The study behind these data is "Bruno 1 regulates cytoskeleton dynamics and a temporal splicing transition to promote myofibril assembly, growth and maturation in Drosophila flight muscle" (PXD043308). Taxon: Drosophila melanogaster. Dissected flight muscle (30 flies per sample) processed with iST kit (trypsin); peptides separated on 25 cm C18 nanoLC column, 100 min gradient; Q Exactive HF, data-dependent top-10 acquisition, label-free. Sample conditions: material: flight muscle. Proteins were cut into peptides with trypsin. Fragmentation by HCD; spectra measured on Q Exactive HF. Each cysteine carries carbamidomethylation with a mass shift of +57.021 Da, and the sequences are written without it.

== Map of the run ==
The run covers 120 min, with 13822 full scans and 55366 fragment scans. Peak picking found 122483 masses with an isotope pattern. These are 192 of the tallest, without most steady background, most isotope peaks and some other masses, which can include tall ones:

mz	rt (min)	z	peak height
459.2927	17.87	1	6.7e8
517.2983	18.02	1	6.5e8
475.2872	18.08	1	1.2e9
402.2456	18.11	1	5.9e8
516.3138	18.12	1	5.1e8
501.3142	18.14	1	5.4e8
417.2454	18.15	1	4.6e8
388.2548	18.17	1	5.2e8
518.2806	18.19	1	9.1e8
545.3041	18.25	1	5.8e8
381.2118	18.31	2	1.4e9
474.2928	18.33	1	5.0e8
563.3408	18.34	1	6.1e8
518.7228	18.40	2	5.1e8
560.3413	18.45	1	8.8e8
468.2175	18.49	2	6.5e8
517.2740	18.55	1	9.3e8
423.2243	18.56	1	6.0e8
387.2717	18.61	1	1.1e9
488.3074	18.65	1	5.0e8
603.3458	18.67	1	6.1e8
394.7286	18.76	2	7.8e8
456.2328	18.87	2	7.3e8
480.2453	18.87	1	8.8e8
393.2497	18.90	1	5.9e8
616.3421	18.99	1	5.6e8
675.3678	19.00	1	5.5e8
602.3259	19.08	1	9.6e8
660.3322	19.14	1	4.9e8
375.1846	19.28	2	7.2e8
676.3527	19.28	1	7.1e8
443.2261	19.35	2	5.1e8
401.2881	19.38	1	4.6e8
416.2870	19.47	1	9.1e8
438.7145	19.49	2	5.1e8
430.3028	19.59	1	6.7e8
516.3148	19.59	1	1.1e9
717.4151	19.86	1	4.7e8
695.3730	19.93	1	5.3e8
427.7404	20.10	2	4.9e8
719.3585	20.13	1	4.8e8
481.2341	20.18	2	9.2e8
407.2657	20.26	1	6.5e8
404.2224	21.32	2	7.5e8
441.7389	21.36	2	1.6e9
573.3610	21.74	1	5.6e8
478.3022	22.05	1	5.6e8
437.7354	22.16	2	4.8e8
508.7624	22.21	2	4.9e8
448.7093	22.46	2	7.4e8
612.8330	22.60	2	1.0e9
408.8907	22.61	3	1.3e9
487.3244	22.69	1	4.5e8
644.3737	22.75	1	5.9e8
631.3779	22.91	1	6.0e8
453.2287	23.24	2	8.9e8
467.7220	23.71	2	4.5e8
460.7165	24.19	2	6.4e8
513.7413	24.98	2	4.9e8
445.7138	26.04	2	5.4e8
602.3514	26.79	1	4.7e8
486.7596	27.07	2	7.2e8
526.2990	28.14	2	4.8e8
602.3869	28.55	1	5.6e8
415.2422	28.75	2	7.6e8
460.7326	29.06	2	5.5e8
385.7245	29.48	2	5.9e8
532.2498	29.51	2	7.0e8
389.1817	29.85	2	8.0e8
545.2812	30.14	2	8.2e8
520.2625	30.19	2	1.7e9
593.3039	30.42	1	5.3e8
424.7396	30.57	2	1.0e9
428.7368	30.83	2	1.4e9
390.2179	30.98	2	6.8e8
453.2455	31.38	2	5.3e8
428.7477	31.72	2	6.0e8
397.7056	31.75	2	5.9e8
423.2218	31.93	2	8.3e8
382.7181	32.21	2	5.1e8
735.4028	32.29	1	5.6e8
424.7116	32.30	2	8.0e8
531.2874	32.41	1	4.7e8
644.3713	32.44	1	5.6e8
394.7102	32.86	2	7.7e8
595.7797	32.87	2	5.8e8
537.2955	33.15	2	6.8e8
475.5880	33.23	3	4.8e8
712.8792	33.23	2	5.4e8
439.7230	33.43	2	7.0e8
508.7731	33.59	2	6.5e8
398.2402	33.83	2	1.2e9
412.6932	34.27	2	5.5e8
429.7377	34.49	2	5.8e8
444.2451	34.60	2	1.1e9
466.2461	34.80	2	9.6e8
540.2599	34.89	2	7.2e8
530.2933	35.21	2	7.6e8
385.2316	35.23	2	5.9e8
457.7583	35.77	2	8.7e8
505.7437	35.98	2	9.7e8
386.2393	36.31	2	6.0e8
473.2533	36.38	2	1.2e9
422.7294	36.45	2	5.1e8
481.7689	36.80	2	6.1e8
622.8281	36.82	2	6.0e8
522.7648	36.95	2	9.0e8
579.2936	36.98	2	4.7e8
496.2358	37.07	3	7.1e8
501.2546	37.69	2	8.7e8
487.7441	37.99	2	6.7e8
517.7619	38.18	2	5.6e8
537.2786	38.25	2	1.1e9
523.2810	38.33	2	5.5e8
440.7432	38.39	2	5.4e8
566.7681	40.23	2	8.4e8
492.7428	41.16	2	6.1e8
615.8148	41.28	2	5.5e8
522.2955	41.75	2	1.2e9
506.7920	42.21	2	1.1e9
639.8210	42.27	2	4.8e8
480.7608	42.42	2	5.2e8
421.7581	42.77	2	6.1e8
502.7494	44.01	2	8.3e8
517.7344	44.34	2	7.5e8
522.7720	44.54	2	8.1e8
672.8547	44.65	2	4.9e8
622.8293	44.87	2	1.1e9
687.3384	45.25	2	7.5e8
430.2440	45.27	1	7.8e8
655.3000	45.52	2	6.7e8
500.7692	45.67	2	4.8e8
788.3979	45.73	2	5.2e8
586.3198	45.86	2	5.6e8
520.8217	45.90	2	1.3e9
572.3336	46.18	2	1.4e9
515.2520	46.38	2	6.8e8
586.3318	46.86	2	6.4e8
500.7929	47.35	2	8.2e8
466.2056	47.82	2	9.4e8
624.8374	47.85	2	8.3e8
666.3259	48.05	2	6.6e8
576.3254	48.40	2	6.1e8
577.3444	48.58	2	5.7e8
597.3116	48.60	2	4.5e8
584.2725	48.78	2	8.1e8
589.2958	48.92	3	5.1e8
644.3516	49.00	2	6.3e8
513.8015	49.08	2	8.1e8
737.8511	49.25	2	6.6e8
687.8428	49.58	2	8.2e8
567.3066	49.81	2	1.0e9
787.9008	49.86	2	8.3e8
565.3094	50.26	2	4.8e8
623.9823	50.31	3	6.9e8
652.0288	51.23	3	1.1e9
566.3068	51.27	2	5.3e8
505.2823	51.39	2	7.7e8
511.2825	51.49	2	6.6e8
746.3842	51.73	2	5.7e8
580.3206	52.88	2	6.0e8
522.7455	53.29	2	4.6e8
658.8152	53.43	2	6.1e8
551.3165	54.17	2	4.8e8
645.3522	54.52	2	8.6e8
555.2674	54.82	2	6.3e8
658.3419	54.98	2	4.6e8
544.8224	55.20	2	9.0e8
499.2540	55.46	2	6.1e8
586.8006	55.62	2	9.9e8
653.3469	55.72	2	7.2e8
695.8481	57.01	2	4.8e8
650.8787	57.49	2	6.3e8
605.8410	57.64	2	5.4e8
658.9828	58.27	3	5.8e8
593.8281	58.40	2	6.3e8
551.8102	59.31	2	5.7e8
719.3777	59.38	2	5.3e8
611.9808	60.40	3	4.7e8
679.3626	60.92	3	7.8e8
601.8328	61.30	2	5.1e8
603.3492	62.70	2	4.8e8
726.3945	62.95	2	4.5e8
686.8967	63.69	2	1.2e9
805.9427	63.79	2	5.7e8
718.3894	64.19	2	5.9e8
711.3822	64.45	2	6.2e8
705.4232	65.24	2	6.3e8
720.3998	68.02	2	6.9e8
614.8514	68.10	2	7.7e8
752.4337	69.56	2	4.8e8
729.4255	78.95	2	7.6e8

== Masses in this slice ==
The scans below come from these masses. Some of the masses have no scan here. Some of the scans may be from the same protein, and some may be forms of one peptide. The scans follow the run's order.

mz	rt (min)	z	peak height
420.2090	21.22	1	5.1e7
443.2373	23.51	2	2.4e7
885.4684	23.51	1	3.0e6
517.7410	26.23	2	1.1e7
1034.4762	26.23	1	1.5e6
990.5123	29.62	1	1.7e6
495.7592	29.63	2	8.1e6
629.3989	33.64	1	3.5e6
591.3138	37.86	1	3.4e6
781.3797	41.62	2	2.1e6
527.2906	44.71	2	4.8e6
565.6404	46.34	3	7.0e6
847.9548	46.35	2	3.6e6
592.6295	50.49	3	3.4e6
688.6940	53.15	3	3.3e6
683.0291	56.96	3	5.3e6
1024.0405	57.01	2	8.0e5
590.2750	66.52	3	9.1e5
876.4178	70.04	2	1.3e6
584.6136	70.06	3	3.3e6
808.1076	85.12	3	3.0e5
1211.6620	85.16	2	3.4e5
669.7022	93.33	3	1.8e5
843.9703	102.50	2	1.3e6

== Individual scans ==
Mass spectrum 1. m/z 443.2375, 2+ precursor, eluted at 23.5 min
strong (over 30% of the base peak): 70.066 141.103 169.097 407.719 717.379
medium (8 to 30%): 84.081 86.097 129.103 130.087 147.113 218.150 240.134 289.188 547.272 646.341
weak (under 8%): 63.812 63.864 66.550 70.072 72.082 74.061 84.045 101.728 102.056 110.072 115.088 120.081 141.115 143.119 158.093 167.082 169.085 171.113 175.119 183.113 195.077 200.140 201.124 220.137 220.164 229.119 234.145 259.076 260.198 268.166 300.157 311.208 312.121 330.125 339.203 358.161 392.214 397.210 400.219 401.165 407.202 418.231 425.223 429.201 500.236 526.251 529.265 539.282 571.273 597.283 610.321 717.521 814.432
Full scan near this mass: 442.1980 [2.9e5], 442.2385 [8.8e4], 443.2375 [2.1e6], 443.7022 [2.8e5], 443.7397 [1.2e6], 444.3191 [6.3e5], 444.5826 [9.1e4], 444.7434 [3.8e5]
Call: APAVEEAAK (prob. 99%)
Source protein: GH07286p (Dmel\CG13850, Q9VD14)
Labelled peaks: 70.066 -> Imm-P | 72.082 -> Imm-V | 84.045 -> Imm-E-H2O | 84.081 -> Imm-K-NH3 | 102.056 -> Imm-E | 129.103 -> y1-H2O | 130.087 -> y1-NH3 | 141.103 -> a2 | 143.119 -> int AV-CO | 147.113 -> y1 | 169.097 -> b2 | 171.113 -> int AV | 200.140 -> y2-H2O | 201.124 -> y2-NH3 | 218.150 -> y2 | 229.119 -> int VE | 240.134 -> b3 | 268.166 -> int PAV | 289.188 -> y3 | 300.157 -> int AVE | 311.208 -> a4 | 339.203 -> b4 | 358.161 -> int VEE | 397.210 -> int PAVE | 400.219 -> y4-H2O | 401.165 -> int EEAA | 407.719 -> y8++ | 418.231 -> y4 | 429.201 -> int AVEE | 526.251 -> int PAVEE | 529.265 -> y5-H2O | 547.272 -> y5 | 597.283 -> b6 | 646.341 -> y6 | 717.379 -> y7 | 814.432 -> y8

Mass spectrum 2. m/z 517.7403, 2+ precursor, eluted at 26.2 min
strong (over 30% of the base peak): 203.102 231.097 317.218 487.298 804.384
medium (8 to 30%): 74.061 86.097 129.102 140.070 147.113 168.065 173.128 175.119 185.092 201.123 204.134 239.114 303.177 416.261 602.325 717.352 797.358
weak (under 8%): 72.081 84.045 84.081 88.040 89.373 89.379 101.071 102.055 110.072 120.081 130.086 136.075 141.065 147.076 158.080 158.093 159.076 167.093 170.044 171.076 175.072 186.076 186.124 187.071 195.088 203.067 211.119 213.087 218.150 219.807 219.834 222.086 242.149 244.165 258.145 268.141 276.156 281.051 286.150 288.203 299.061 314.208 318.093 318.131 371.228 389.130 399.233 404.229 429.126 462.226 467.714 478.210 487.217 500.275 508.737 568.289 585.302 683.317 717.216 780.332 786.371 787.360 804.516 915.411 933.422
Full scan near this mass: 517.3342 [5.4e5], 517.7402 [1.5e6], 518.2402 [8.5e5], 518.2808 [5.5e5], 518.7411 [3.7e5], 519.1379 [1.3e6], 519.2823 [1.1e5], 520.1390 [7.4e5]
Call: TESDDALQR (prob. 99%)
Source protein: Transmembrane protein 70 homolog, mitochondrial (Tmem70, Q95SS8)
Labelled peaks: 74.061 -> a1 | 84.045 -> Imm-E-H2O | 86.097 -> Imm-L/I | 88.040 -> Imm-D | 101.071 -> Imm-Q | 102.055 -> Imm-E | 158.093 -> y1-NH3 | 159.076 -> int DA-CO | 175.072 -> int SD-CO | 175.119 -> y1 | 187.071 -> int DA | 203.067 -> int SD | 203.102 -> a2 | 213.087 -> b2-H2O | 231.097 -> b2 | 242.149 -> int LQ | 286.150 -> y2-NH3 | 303.177 -> y2 | 318.093 -> int SDD | 318.131 -> b3 | 389.130 -> int SDDA | 399.233 -> y3-NH3 | 416.261 -> y3 | 487.298 -> y4 | 508.737 -> precursor-H2O++ | 585.302 -> y5-NH3 | 602.325 -> y5 | 717.352 -> y6 | 786.371 -> y7-H2O | 787.360 -> y7-NH3 | 804.384 -> y7 | 915.411 -> y8-H2O | 933.422 -> y8

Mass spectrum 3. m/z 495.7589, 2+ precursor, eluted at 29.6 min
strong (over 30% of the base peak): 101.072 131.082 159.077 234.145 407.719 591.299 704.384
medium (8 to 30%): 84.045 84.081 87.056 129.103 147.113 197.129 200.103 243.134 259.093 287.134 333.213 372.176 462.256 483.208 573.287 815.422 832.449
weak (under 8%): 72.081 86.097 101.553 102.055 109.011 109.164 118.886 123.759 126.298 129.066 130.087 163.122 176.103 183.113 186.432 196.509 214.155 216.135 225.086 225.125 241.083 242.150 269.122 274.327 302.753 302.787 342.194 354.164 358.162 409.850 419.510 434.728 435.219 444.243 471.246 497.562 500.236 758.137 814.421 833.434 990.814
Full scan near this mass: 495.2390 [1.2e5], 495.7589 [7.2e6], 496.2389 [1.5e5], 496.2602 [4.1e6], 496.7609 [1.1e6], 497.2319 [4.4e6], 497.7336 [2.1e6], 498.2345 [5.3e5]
Call: SAQLEEVSK (prob. 99%)
Source protein: GH07286p (Dmel\CG13850, Q9VD14)
Labelled peaks: 72.081 -> Imm-V | 84.045 -> Imm-E-H2O | 84.081 -> Imm-K-NH3 | 86.097 -> Imm-L/I | 101.072 -> Imm-Q | 102.055 -> Imm-E | 129.103 -> y1-H2O | 130.087 -> y1-NH3 | 131.082 -> a2 | 147.113 -> y1 | 159.077 -> b2 | 200.103 -> int AQ | 214.155 -> int QL-CO | 216.135 -> y2-H2O | 225.125 -> int LE-H2O | 234.145 -> y2 | 241.083 -> int EE-H2O | 242.150 -> int QL | 243.134 -> int LE | 259.093 -> int EE | 269.122 -> b3-H2O | 287.134 -> b3 | 333.213 -> y3 | 354.164 -> int LEE-H2O | 358.162 -> int EEV | 372.176 -> int LEE | 407.719 -> y7-H2O++ | 444.243 -> y4-H2O | 462.256 -> y4 | 471.246 -> int LEEV | 500.236 -> int QLEE | 573.287 -> y5-H2O | 591.299 -> y5 | 704.384 -> y6 | 815.422 -> y7-NH3 | 832.449 -> y7

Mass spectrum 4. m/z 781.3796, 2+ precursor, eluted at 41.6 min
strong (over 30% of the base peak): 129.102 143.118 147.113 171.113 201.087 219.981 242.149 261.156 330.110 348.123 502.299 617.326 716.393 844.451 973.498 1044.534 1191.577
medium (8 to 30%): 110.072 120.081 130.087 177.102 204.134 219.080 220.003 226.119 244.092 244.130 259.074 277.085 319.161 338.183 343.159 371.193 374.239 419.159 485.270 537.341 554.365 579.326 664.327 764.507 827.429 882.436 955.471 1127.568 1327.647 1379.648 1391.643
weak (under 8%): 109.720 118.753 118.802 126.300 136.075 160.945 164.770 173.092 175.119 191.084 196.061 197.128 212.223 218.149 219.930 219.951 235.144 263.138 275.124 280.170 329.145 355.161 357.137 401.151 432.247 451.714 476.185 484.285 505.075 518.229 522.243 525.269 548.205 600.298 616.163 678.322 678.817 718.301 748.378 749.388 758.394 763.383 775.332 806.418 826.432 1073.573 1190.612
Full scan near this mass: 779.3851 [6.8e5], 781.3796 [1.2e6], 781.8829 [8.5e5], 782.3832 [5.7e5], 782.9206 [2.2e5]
Call: unidentified

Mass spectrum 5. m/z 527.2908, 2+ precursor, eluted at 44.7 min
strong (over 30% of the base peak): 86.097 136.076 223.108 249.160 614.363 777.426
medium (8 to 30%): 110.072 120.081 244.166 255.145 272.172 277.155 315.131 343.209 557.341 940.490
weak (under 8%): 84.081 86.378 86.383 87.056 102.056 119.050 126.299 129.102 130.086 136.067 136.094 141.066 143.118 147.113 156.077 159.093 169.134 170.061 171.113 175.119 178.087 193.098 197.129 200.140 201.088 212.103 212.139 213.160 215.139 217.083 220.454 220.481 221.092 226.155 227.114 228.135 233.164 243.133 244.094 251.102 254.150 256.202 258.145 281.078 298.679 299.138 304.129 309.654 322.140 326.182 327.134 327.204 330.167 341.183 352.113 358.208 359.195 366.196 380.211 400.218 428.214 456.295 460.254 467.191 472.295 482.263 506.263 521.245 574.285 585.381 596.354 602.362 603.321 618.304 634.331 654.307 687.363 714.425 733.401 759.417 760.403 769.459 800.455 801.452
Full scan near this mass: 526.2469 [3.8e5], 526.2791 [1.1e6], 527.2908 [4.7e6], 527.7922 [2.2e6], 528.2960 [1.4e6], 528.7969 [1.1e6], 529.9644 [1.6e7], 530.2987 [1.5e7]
Call: IYYGTLAPR (prob. 99%)
Source protein: Transmembrane protein 70 homolog, mitochondrial (Tmem70, Q95SS8)
Labelled peaks: 86.097 -> Imm-L/I | 136.076 -> Imm-Y | 175.119 -> y1 | 193.098 -> int YG-CO | 197.129 -> int TL-H2O | 215.139 -> int TL | 221.092 -> int YG | 249.160 -> a2 | 255.145 -> y2-NH3 | 272.172 -> y2 | 277.155 -> b2 | 298.679 -> y6-H2O++ | 299.138 -> int YY-CO | 304.129 -> int YGT-H2O | 322.140 -> int YGT | 326.182 -> y3-NH3 | 327.134 -> int YY | 343.209 -> y3 | 380.211 -> y7-H2O++ | 456.295 -> y4 | 557.341 -> y5 | 596.354 -> y6-H2O | 614.363 -> y6 | 759.417 -> y7-H2O | 760.403 -> y7-NH3 | 777.426 -> y7 | 940.490 -> y8

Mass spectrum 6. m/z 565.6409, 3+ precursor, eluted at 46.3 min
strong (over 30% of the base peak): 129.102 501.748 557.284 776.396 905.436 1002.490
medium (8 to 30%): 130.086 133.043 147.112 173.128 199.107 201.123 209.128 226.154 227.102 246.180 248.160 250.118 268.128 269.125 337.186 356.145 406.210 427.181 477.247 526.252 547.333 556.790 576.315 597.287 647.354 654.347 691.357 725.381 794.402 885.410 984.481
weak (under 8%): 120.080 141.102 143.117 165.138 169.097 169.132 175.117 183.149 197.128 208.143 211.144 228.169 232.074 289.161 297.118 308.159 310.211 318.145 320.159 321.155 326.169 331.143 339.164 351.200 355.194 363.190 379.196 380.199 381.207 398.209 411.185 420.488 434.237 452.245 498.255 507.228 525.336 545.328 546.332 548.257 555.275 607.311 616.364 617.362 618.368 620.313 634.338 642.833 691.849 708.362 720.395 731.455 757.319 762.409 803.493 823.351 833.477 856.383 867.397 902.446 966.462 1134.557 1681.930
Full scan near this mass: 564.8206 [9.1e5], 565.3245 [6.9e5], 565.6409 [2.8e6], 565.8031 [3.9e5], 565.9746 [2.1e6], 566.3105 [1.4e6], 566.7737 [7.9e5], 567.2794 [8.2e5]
Call: SLLPASNHLQTAVDTK (prob. 90%)
Source protein: GH07286p (Dmel\CG13850, Q9VD14)
Labelled peaks: 129.102 -> y1-H2O | 130.086 -> y1-NH3 | 147.112 -> y1 | 173.128 -> a2 | 201.123 -> b2 | 248.160 -> y2 | 363.190 -> y3 | 498.255 -> y9-NH3++ | 555.275 -> y10-NH3++ | 607.311 -> y11++ | 634.338 -> y6 | 642.833 -> y12++ | 691.357 -> y13++ | 762.409 -> y7

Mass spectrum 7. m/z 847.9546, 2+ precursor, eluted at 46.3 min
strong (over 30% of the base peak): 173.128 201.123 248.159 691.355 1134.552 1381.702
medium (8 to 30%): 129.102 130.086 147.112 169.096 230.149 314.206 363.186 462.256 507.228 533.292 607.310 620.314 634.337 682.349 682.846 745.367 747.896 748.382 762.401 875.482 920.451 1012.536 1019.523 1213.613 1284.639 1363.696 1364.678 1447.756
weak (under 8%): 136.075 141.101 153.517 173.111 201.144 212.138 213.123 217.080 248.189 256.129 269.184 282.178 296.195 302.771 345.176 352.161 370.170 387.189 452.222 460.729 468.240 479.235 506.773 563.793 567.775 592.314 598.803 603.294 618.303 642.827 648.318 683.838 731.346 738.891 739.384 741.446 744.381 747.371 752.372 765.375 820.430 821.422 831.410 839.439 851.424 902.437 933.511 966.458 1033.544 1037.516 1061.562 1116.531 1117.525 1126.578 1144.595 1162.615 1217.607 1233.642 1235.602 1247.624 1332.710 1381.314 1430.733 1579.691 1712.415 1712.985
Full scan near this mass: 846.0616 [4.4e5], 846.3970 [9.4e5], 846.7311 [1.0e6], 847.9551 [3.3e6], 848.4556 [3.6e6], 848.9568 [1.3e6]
The same neutral mass as scan 6, at another charge and at about the same time. Recurring here: scan 6's y1, y2, y3, y6, y7, y11++, y12++ and y13++.
Call: SLLPASNHLQTAVDTK (prob. 99%)
Source protein: GH07286p (Dmel\CG13850, Q9VD14)
Labelled peaks: 129.102 -> y1-H2O | 130.086 -> y1-NH3 | 141.101 -> int PA-CO | 147.112 -> y1 | 169.096 -> int PA | 173.128 -> a2 | 201.123 -> b2 | 217.080 -> int DT | 230.149 -> y2-H2O | 248.159 -> y2 | 256.129 -> int PAS | 282.178 -> int LPA | 296.195 -> b3-H2O | 314.206 -> b3 | 345.176 -> y3-H2O | 363.186 -> y3 | 370.170 -> int PASN | 387.189 -> int TAVD | 452.222 -> int SNHL | 462.256 -> y4 | 506.773 -> y9++ | 507.228 -> int PASNH | 533.292 -> y5 | 563.793 -> y10++ | 598.803 -> y11-NH3++ | 607.310 -> y11++ | 620.314 -> int PASNHL | 634.337 -> y6 | 642.827 -> y12++ | 682.349 -> y13-H2O++ | 682.846 -> y13-NH3++ | 691.355 -> y13++ | 738.891 -> y14-H2O++ | 739.384 -> y14-NH3++ | 744.381 -> y7-H2O | 745.367 -> y7-NH3 | 747.896 -> y14++ | 762.401 -> y7 | 820.430 -> b8 | 839.439 -> precursor-NH3++ | 875.482 -> y8 | 933.511 -> b9 | 1012.536 -> y9 | 1061.562 -> b10 | 1126.578 -> y10 | 1144.595 -> b11-H2O | 1162.615 -> b11 | 1213.613 -> y11 | 1233.642 -> b12 | 1284.639 -> y12 | 1332.710 -> b13 | 1363.696 -> y13-H2O | 1364.678 -> y13-NH3 | 1381.702 -> y13 | 1430.733 -> b14-NH3 | 1447.756 -> b14

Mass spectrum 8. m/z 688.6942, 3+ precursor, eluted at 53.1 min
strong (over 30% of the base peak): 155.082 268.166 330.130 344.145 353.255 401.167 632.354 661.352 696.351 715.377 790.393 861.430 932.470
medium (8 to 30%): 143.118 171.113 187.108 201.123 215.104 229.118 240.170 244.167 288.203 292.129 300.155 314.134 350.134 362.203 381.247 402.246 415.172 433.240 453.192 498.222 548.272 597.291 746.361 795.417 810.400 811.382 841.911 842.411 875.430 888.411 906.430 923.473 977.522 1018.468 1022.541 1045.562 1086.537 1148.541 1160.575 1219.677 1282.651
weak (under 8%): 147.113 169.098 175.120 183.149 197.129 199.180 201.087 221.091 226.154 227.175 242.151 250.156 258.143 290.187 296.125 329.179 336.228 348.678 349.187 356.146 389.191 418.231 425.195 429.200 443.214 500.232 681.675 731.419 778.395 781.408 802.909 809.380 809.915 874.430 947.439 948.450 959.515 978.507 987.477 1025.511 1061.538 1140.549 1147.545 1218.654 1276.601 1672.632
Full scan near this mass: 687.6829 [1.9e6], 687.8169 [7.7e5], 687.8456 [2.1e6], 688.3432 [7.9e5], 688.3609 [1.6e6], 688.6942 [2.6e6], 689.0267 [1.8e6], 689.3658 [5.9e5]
Call: GPLLPTDSPVYQVPM[+15.9949]AHPK isolated at M+1 (prob. 99%)
Source protein: GH07286p (Dmel\CG13850, Q9VD14)
Labelled peaks: 147.113 -> y1 | 155.082 -> b2 | 226.154 -> y2-H2O | 240.170 -> a3 | 244.167 -> y2 | 250.156 -> b3-H2O | 268.166 -> b3 | 296.125 -> int PTD-H2O | 300.155 -> y5++ | 314.134 -> int PTD | 348.678 -> y6++ | 353.255 -> a4 | 381.247 -> b4 | 401.167 -> int PTDS | 453.192 -> int PM[+15.9949]AH | 498.222 -> int PTDSP | 597.291 -> int PTDSPV | 632.354 -> y6-CH4SO | 696.351 -> y6 | 731.419 -> y7-CH4SO | 778.395 -> y7-NH3 | 781.408 -> b8 | 795.417 -> y7 | 809.915 -> y15-CH4SO++ | 841.911 -> y15++ | 842.411 -> y15++ 13C | 923.473 -> y8 | 959.515 -> b10-H2O | 977.522 -> b10 | 1022.541 -> y9-CH4SO | 1086.537 -> y9 | 1218.654 -> y11-CH4SO | 1282.651 -> y11

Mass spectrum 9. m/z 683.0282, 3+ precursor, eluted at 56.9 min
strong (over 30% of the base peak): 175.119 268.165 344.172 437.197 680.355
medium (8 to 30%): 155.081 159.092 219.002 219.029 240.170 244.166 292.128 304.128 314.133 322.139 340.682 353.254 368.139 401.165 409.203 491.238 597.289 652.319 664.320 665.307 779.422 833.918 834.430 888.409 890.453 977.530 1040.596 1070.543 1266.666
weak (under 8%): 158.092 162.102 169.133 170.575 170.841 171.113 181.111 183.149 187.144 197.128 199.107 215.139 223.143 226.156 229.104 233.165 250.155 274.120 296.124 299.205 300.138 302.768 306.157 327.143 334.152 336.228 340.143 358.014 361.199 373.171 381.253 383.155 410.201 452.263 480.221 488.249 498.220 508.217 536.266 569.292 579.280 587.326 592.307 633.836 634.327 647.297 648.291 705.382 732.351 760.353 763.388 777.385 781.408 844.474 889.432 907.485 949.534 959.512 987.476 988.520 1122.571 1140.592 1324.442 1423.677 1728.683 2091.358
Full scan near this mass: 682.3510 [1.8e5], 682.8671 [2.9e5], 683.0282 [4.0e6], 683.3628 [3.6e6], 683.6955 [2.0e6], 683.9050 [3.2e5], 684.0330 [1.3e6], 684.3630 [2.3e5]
Call: GPLLPTDSPVYQVPMAHPK (prob. 99%)
Source protein: GH07286p (Dmel\CG13850, Q9VD14)
Labelled peaks: 155.081 -> b2 | 226.156 -> y2-H2O | 240.170 -> a3 | 244.166 -> y2 | 250.155 -> b3-H2O | 268.165 -> b3 | 296.124 -> int PTD-H2O | 300.138 -> int PMA | 306.157 -> int AHP | 314.133 -> int PTD | 340.143 -> int MAH | 340.682 -> y6++ | 353.254 -> a4 | 381.253 -> b4 | 401.165 -> int PTDS | 437.197 -> int PMAH | 452.263 -> y4 | 488.249 -> int PVYQ | 498.220 -> int PTDSP | 597.289 -> int PTDSPV | 633.836 -> y11++ | 680.355 -> y6 | 779.422 -> y7 | 781.408 -> b8 | 833.918 -> y15++ | 890.453 -> y16++ | 907.485 -> y8 | 949.534 -> a10 | 959.512 -> b10-H2O | 977.530 -> b10 | 1070.543 -> y9 | 1122.571 -> b11-H2O | 1140.592 -> b11 | 1266.666 -> y11

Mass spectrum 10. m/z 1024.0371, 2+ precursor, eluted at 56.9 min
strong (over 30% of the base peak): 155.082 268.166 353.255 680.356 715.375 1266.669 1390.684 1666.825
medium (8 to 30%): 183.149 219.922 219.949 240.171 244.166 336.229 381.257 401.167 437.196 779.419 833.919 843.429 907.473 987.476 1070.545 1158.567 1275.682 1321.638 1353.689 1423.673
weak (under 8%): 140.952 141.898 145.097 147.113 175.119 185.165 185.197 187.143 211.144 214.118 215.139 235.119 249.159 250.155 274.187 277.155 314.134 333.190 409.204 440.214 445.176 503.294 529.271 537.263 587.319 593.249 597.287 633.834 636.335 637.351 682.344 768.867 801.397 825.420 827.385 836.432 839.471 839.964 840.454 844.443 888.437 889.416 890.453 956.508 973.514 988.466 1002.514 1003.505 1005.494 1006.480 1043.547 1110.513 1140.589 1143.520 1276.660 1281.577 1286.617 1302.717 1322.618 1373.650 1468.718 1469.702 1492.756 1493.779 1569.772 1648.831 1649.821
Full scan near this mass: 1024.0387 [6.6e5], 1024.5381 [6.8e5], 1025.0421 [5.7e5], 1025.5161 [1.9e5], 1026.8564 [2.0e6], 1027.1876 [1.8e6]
Same neutral mass as scan 9, at another charge and at about the same time. Recurring here: that scan's y6, y7, y8, y9, y11, y11++, y15++ and y16++.
Call: GPLLPTDSPVYQVPMAHPK (prob. 99%)
Source protein: GH07286p (Dmel\CG13850, Q9VD14)
Labelled peaks: 147.113 -> y1 | 155.082 -> b2 | 183.149 -> int PL-CO | 211.144 -> int PL | 235.119 -> int HP | 240.171 -> a3 | 244.166 -> y2 | 250.155 -> b3-H2O | 268.166 -> b3 | 314.134 -> int PTD | 353.255 -> a4 | 381.257 -> b4 | 401.167 -> int PTDS | 437.196 -> int PMAH | 587.319 -> int PVYQV | 597.287 -> int PTDSPV | 633.834 -> y11++ | 637.351 -> int PLLPTD | 680.356 -> y6 | 779.419 -> y7 | 833.919 -> y15++ | 890.453 -> y16++ | 907.473 -> y8 | 1070.545 -> y9 | 1140.589 -> b11 | 1266.669 -> y11 | 1353.689 -> y12 | 1468.718 -> y13 | 1569.772 -> y14 | 1648.831 -> b16-H2O | 1649.821 -> b16-NH3 | 1666.825 -> b16

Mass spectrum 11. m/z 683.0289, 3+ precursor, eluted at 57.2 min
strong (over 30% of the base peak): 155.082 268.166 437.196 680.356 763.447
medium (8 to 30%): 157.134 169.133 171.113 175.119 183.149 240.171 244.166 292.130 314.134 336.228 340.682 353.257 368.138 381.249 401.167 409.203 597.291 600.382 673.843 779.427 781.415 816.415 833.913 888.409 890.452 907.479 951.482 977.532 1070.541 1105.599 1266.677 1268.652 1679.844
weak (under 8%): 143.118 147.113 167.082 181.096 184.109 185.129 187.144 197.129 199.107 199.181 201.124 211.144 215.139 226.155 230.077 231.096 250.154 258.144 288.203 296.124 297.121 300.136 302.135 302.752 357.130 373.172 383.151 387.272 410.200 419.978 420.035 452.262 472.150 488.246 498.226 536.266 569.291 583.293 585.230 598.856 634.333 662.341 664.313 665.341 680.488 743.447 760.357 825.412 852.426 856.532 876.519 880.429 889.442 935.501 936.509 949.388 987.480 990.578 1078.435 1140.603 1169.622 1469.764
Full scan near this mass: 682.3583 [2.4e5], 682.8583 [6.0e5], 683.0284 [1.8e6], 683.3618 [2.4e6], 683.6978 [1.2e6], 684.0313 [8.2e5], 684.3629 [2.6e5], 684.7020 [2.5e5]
The same precursor as scan 9 and at about the same time. The peaks in common include that scan's y6, y6++, y7, y8, y9, y11, y15++ and y16++.
Call: GPLLPTDSPVYQVPMAHPK (prob. 99%)
Source protein: GH07286p (Dmel\CG13850, Q9VD14)
Labelled peaks: 147.113 -> y1 | 155.082 -> b2 | 169.133 -> int PV-CO | 171.113 -> int PT-CO | 181.096 -> int PT-H2O | 183.149 -> int PL-CO | 197.129 -> int PV | 199.107 -> int PT | 211.144 -> int PL | 226.155 -> y2-H2O | 240.171 -> a3 | 244.166 -> y2 | 250.154 -> b3-H2O | 268.166 -> b3 | 292.130 -> int YQ | 296.124 -> int PTD-H2O | 300.136 -> int PMA | 314.134 -> int PTD | 340.682 -> y6++ | 353.257 -> a4 | 381.249 -> b4 | 401.167 -> int PTDS | 437.196 -> int PMAH | 452.262 -> y4 | 583.293 -> y5 | 597.291 -> int PTDSPV | 680.356 -> y6 | 779.427 -> y7 | 781.415 -> b8 | 825.412 -> y15-NH3++ | 833.913 -> y15++ | 890.452 -> y16++ | 907.479 -> y8 | 977.532 -> b10 | 1070.541 -> y9 | 1140.603 -> b11 | 1169.622 -> y10 | 1266.677 -> y11 | 1268.652 -> b12

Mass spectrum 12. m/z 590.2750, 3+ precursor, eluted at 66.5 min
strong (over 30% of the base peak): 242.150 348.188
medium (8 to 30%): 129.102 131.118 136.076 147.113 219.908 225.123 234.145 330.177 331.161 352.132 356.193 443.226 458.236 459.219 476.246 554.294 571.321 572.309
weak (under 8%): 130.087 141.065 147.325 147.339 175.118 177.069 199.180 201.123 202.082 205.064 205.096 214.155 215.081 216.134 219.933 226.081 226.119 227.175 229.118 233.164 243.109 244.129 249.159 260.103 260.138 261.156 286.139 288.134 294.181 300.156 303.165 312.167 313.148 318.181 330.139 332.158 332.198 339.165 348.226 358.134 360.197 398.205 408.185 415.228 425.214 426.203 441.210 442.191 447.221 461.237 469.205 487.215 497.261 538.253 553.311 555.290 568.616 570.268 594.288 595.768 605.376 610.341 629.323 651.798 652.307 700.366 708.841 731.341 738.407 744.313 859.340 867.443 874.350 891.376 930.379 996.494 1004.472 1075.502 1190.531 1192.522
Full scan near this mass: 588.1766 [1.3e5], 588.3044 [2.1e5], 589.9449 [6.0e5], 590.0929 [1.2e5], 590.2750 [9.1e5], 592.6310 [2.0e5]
Call: M[+15.9949]GFLIDALCHFDANK isolated at M+1 (prob. 90%)
Source protein: GH07286p (Dmel\CG13850, Q9VD14)
Labelled peaks: 129.102 -> y1-H2O | 130.087 -> y1-NH3 | 141.065 -> b2-CH4SO | 147.113 -> y1 | 177.069 -> a2 | 205.064 -> b2 | 244.129 -> y2-NH3 | 261.156 -> y2 | 288.134 -> b3-CH4SO | 332.198 -> y3 | 352.132 -> b3 | 447.221 -> y4 | 538.253 -> y9++ | 568.616 -> precursor-CH4SO+++ | 594.288 -> y5 | 595.768 -> y10++ | 652.307 -> y11++ | 700.366 -> b7-CH4SO | 708.841 -> y12++ | 731.341 -> y6 | 874.350 -> y7-NH3 | 891.376 -> y7 | 1004.472 -> y8 | 1075.502 -> y9 | 1190.531 -> y10

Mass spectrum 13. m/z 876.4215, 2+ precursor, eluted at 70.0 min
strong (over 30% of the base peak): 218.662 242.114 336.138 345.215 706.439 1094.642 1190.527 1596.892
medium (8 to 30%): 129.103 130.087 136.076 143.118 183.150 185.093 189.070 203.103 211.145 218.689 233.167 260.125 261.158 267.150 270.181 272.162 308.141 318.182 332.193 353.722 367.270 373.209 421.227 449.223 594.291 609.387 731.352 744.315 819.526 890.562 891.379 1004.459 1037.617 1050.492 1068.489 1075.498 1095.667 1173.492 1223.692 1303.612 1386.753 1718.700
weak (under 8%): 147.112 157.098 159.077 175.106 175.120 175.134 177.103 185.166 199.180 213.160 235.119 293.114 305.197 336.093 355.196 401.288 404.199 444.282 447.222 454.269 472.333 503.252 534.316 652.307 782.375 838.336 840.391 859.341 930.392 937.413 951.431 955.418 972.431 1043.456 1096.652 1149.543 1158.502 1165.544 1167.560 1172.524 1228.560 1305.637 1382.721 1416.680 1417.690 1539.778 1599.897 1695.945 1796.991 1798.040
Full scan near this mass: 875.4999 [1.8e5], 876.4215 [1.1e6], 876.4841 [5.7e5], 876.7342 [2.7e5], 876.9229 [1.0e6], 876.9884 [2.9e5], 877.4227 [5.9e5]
Call: MGFLIDALCHFDANK (prob. 90%)
Source protein: GH07286p (Dmel\CG13850, Q9VD14)
Labelled peaks: 129.103 -> y1-H2O | 130.087 -> y1-NH3 | 147.112 -> y1 | 189.070 -> b2 | 261.158 -> y2 | 308.141 -> a3 | 318.182 -> int GFL | 332.193 -> y3 | 336.138 -> b3 | 421.227 -> a4 | 447.222 -> y4 | 449.223 -> b4 | 594.291 -> y5 | 652.307 -> y11++ | 731.352 -> y6 | 782.375 -> y13++ | 891.379 -> y7 | 1004.459 -> y8 | 1075.498 -> y9 | 1172.524 -> y10-H2O | 1173.492 -> y10-NH3 | 1190.527 -> y10 | 1303.612 -> y11 | 1305.637 -> b11 | 1416.680 -> y12 | 1417.690 -> y12 13C

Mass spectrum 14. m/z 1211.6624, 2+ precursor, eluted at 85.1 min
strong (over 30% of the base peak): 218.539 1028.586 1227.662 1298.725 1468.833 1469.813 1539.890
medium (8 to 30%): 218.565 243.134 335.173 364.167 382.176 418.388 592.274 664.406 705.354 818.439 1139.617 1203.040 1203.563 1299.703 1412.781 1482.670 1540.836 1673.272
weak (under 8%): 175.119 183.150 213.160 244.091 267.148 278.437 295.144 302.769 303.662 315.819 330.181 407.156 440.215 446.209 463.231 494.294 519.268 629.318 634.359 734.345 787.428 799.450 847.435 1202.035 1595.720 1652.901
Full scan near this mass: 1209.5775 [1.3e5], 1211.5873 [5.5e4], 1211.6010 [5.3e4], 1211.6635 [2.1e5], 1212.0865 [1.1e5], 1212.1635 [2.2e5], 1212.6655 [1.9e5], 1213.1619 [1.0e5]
Call: FFSLSTSLAGLAAQPILLEQGMK (prob. 99%)
Source protein: Transmembrane protein 70 homolog, mitochondrial (Tmem70, Q95SS8)
Labelled peaks: 243.134 -> int LE | 267.148 -> a2 | 295.144 -> b2 | 335.173 -> y3 | 364.167 -> b3-H2O | 382.176 -> b3 | 446.209 -> y4-NH3 | 463.231 -> y4 | 592.274 -> y5 | 705.354 -> y6 | 818.439 -> y7 | 1028.586 -> y9 | 1139.617 -> y10-NH3 | 1227.662 -> y11 | 1298.725 -> y12 | 1468.833 -> y14

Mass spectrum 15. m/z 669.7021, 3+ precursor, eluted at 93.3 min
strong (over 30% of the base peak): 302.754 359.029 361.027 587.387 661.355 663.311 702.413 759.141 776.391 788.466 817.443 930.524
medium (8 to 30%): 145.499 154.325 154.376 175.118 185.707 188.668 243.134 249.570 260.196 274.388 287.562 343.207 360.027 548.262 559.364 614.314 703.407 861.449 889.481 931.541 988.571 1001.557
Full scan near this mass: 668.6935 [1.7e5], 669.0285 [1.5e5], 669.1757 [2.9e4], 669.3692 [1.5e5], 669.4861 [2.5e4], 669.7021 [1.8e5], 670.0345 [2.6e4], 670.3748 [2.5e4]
Call: YRDLDILESLTQWLLK isolated at M+1 (prob. 90%)
Source protein: GH07286p (Dmel\CG13850, Q9VD14)
Labelled peaks: 260.196 -> y2 | 559.364 -> y4 | 663.311 -> b5 | 776.391 -> b6 | 788.466 -> y6 | 889.481 -> b7 | 988.571 -> y8

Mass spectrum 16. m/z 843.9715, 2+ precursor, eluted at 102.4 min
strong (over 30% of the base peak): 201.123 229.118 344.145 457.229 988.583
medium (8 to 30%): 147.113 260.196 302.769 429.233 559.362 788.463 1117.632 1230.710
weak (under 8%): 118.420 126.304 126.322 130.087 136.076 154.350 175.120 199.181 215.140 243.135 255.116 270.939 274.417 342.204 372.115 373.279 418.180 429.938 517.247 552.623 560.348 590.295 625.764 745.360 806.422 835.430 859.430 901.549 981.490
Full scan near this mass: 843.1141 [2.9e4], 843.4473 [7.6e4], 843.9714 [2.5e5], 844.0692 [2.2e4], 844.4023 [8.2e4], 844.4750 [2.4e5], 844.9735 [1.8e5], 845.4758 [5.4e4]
Call: DLDILESLTQWLLK (prob. 99%)
Source protein: GH07286p (Dmel\CG13850, Q9VD14)
Labelled peaks: 130.087 -> y1-NH3 | 147.113 -> y1 | 201.123 -> a2 | 215.140 -> int LT | 229.118 -> b2 | 243.135 -> int LE | 260.196 -> y2 | 342.204 -> int LDI | 344.145 -> b3 | 373.279 -> y3 | 429.233 -> a4 | 457.229 -> b4 | 559.362 -> y4 | 788.463 -> y6 | 901.549 -> y7 | 988.583 -> y8 | 1117.632 -> y9 | 1230.710 -> y10

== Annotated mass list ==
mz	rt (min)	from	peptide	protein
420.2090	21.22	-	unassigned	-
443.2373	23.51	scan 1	APAVEEAAK	GH07286p (Q9VD14)
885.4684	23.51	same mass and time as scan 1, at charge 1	APAVEEAAK	GH07286p (Q9VD14)
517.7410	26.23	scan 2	TESDDALQR	Tmem70
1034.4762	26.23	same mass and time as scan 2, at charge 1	TESDDALQR	Tmem70
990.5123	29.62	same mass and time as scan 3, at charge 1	SAQLEEVSK	GH07286p (Q9VD14)
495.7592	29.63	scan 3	SAQLEEVSK	GH07286p (Q9VD14)
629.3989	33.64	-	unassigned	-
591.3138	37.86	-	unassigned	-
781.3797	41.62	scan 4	unassigned	-
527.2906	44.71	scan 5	IYYGTLAPR	Tmem70
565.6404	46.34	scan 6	SLLPASNHLQTAVDTK	GH07286p (Q9VD14)
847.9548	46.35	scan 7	SLLPASNHLQTAVDTK	GH07286p (Q9VD14)
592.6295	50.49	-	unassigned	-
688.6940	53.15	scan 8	GPLLPTDSPVYQVPM[+15.9949]AHPK isolated at M+1	GH07286p (Q9VD14)
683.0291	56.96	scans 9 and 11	GPLLPTDSPVYQVPMAHPK	GH07286p (Q9VD14)
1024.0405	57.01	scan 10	GPLLPTDSPVYQVPMAHPK	GH07286p (Q9VD14)
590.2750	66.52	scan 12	M[+15.9949]GFLIDALCHFDANK isolated at M+1	GH07286p (Q9VD14)
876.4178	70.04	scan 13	MGFLIDALCHFDANK	GH07286p (Q9VD14)
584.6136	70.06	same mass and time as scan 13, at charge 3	MGFLIDALCHFDANK	GH07286p (Q9VD14)
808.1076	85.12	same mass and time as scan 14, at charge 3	FFSLSTSLAGLAAQPILLEQGMK	Tmem70
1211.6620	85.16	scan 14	FFSLSTSLAGLAAQPILLEQGMK	Tmem70
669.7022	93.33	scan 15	YRDLDILESLTQWLLK isolated at M+1	GH07286p (Q9VD14)
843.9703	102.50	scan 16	DLDILESLTQWLLK	GH07286p (Q9VD14)

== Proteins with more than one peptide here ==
- Scans 1, 3, 6, 7, 8, 9, 10, 11, 12, 13, 15 and 16: 7 peptides of GH07286p (Dmel\CG13850, Q9VD14). These scans cover residues 48-56, 293-308, 332-340, 418-436 and 451-481 of its 564 residues.
- Scans 2, 5 and 14: 3 peptides of Transmembrane protein 70 homolog, mitochondrial (Tmem70, Q95SS8). These scans cover residues 63-80 and 86-108 of its 236 residues.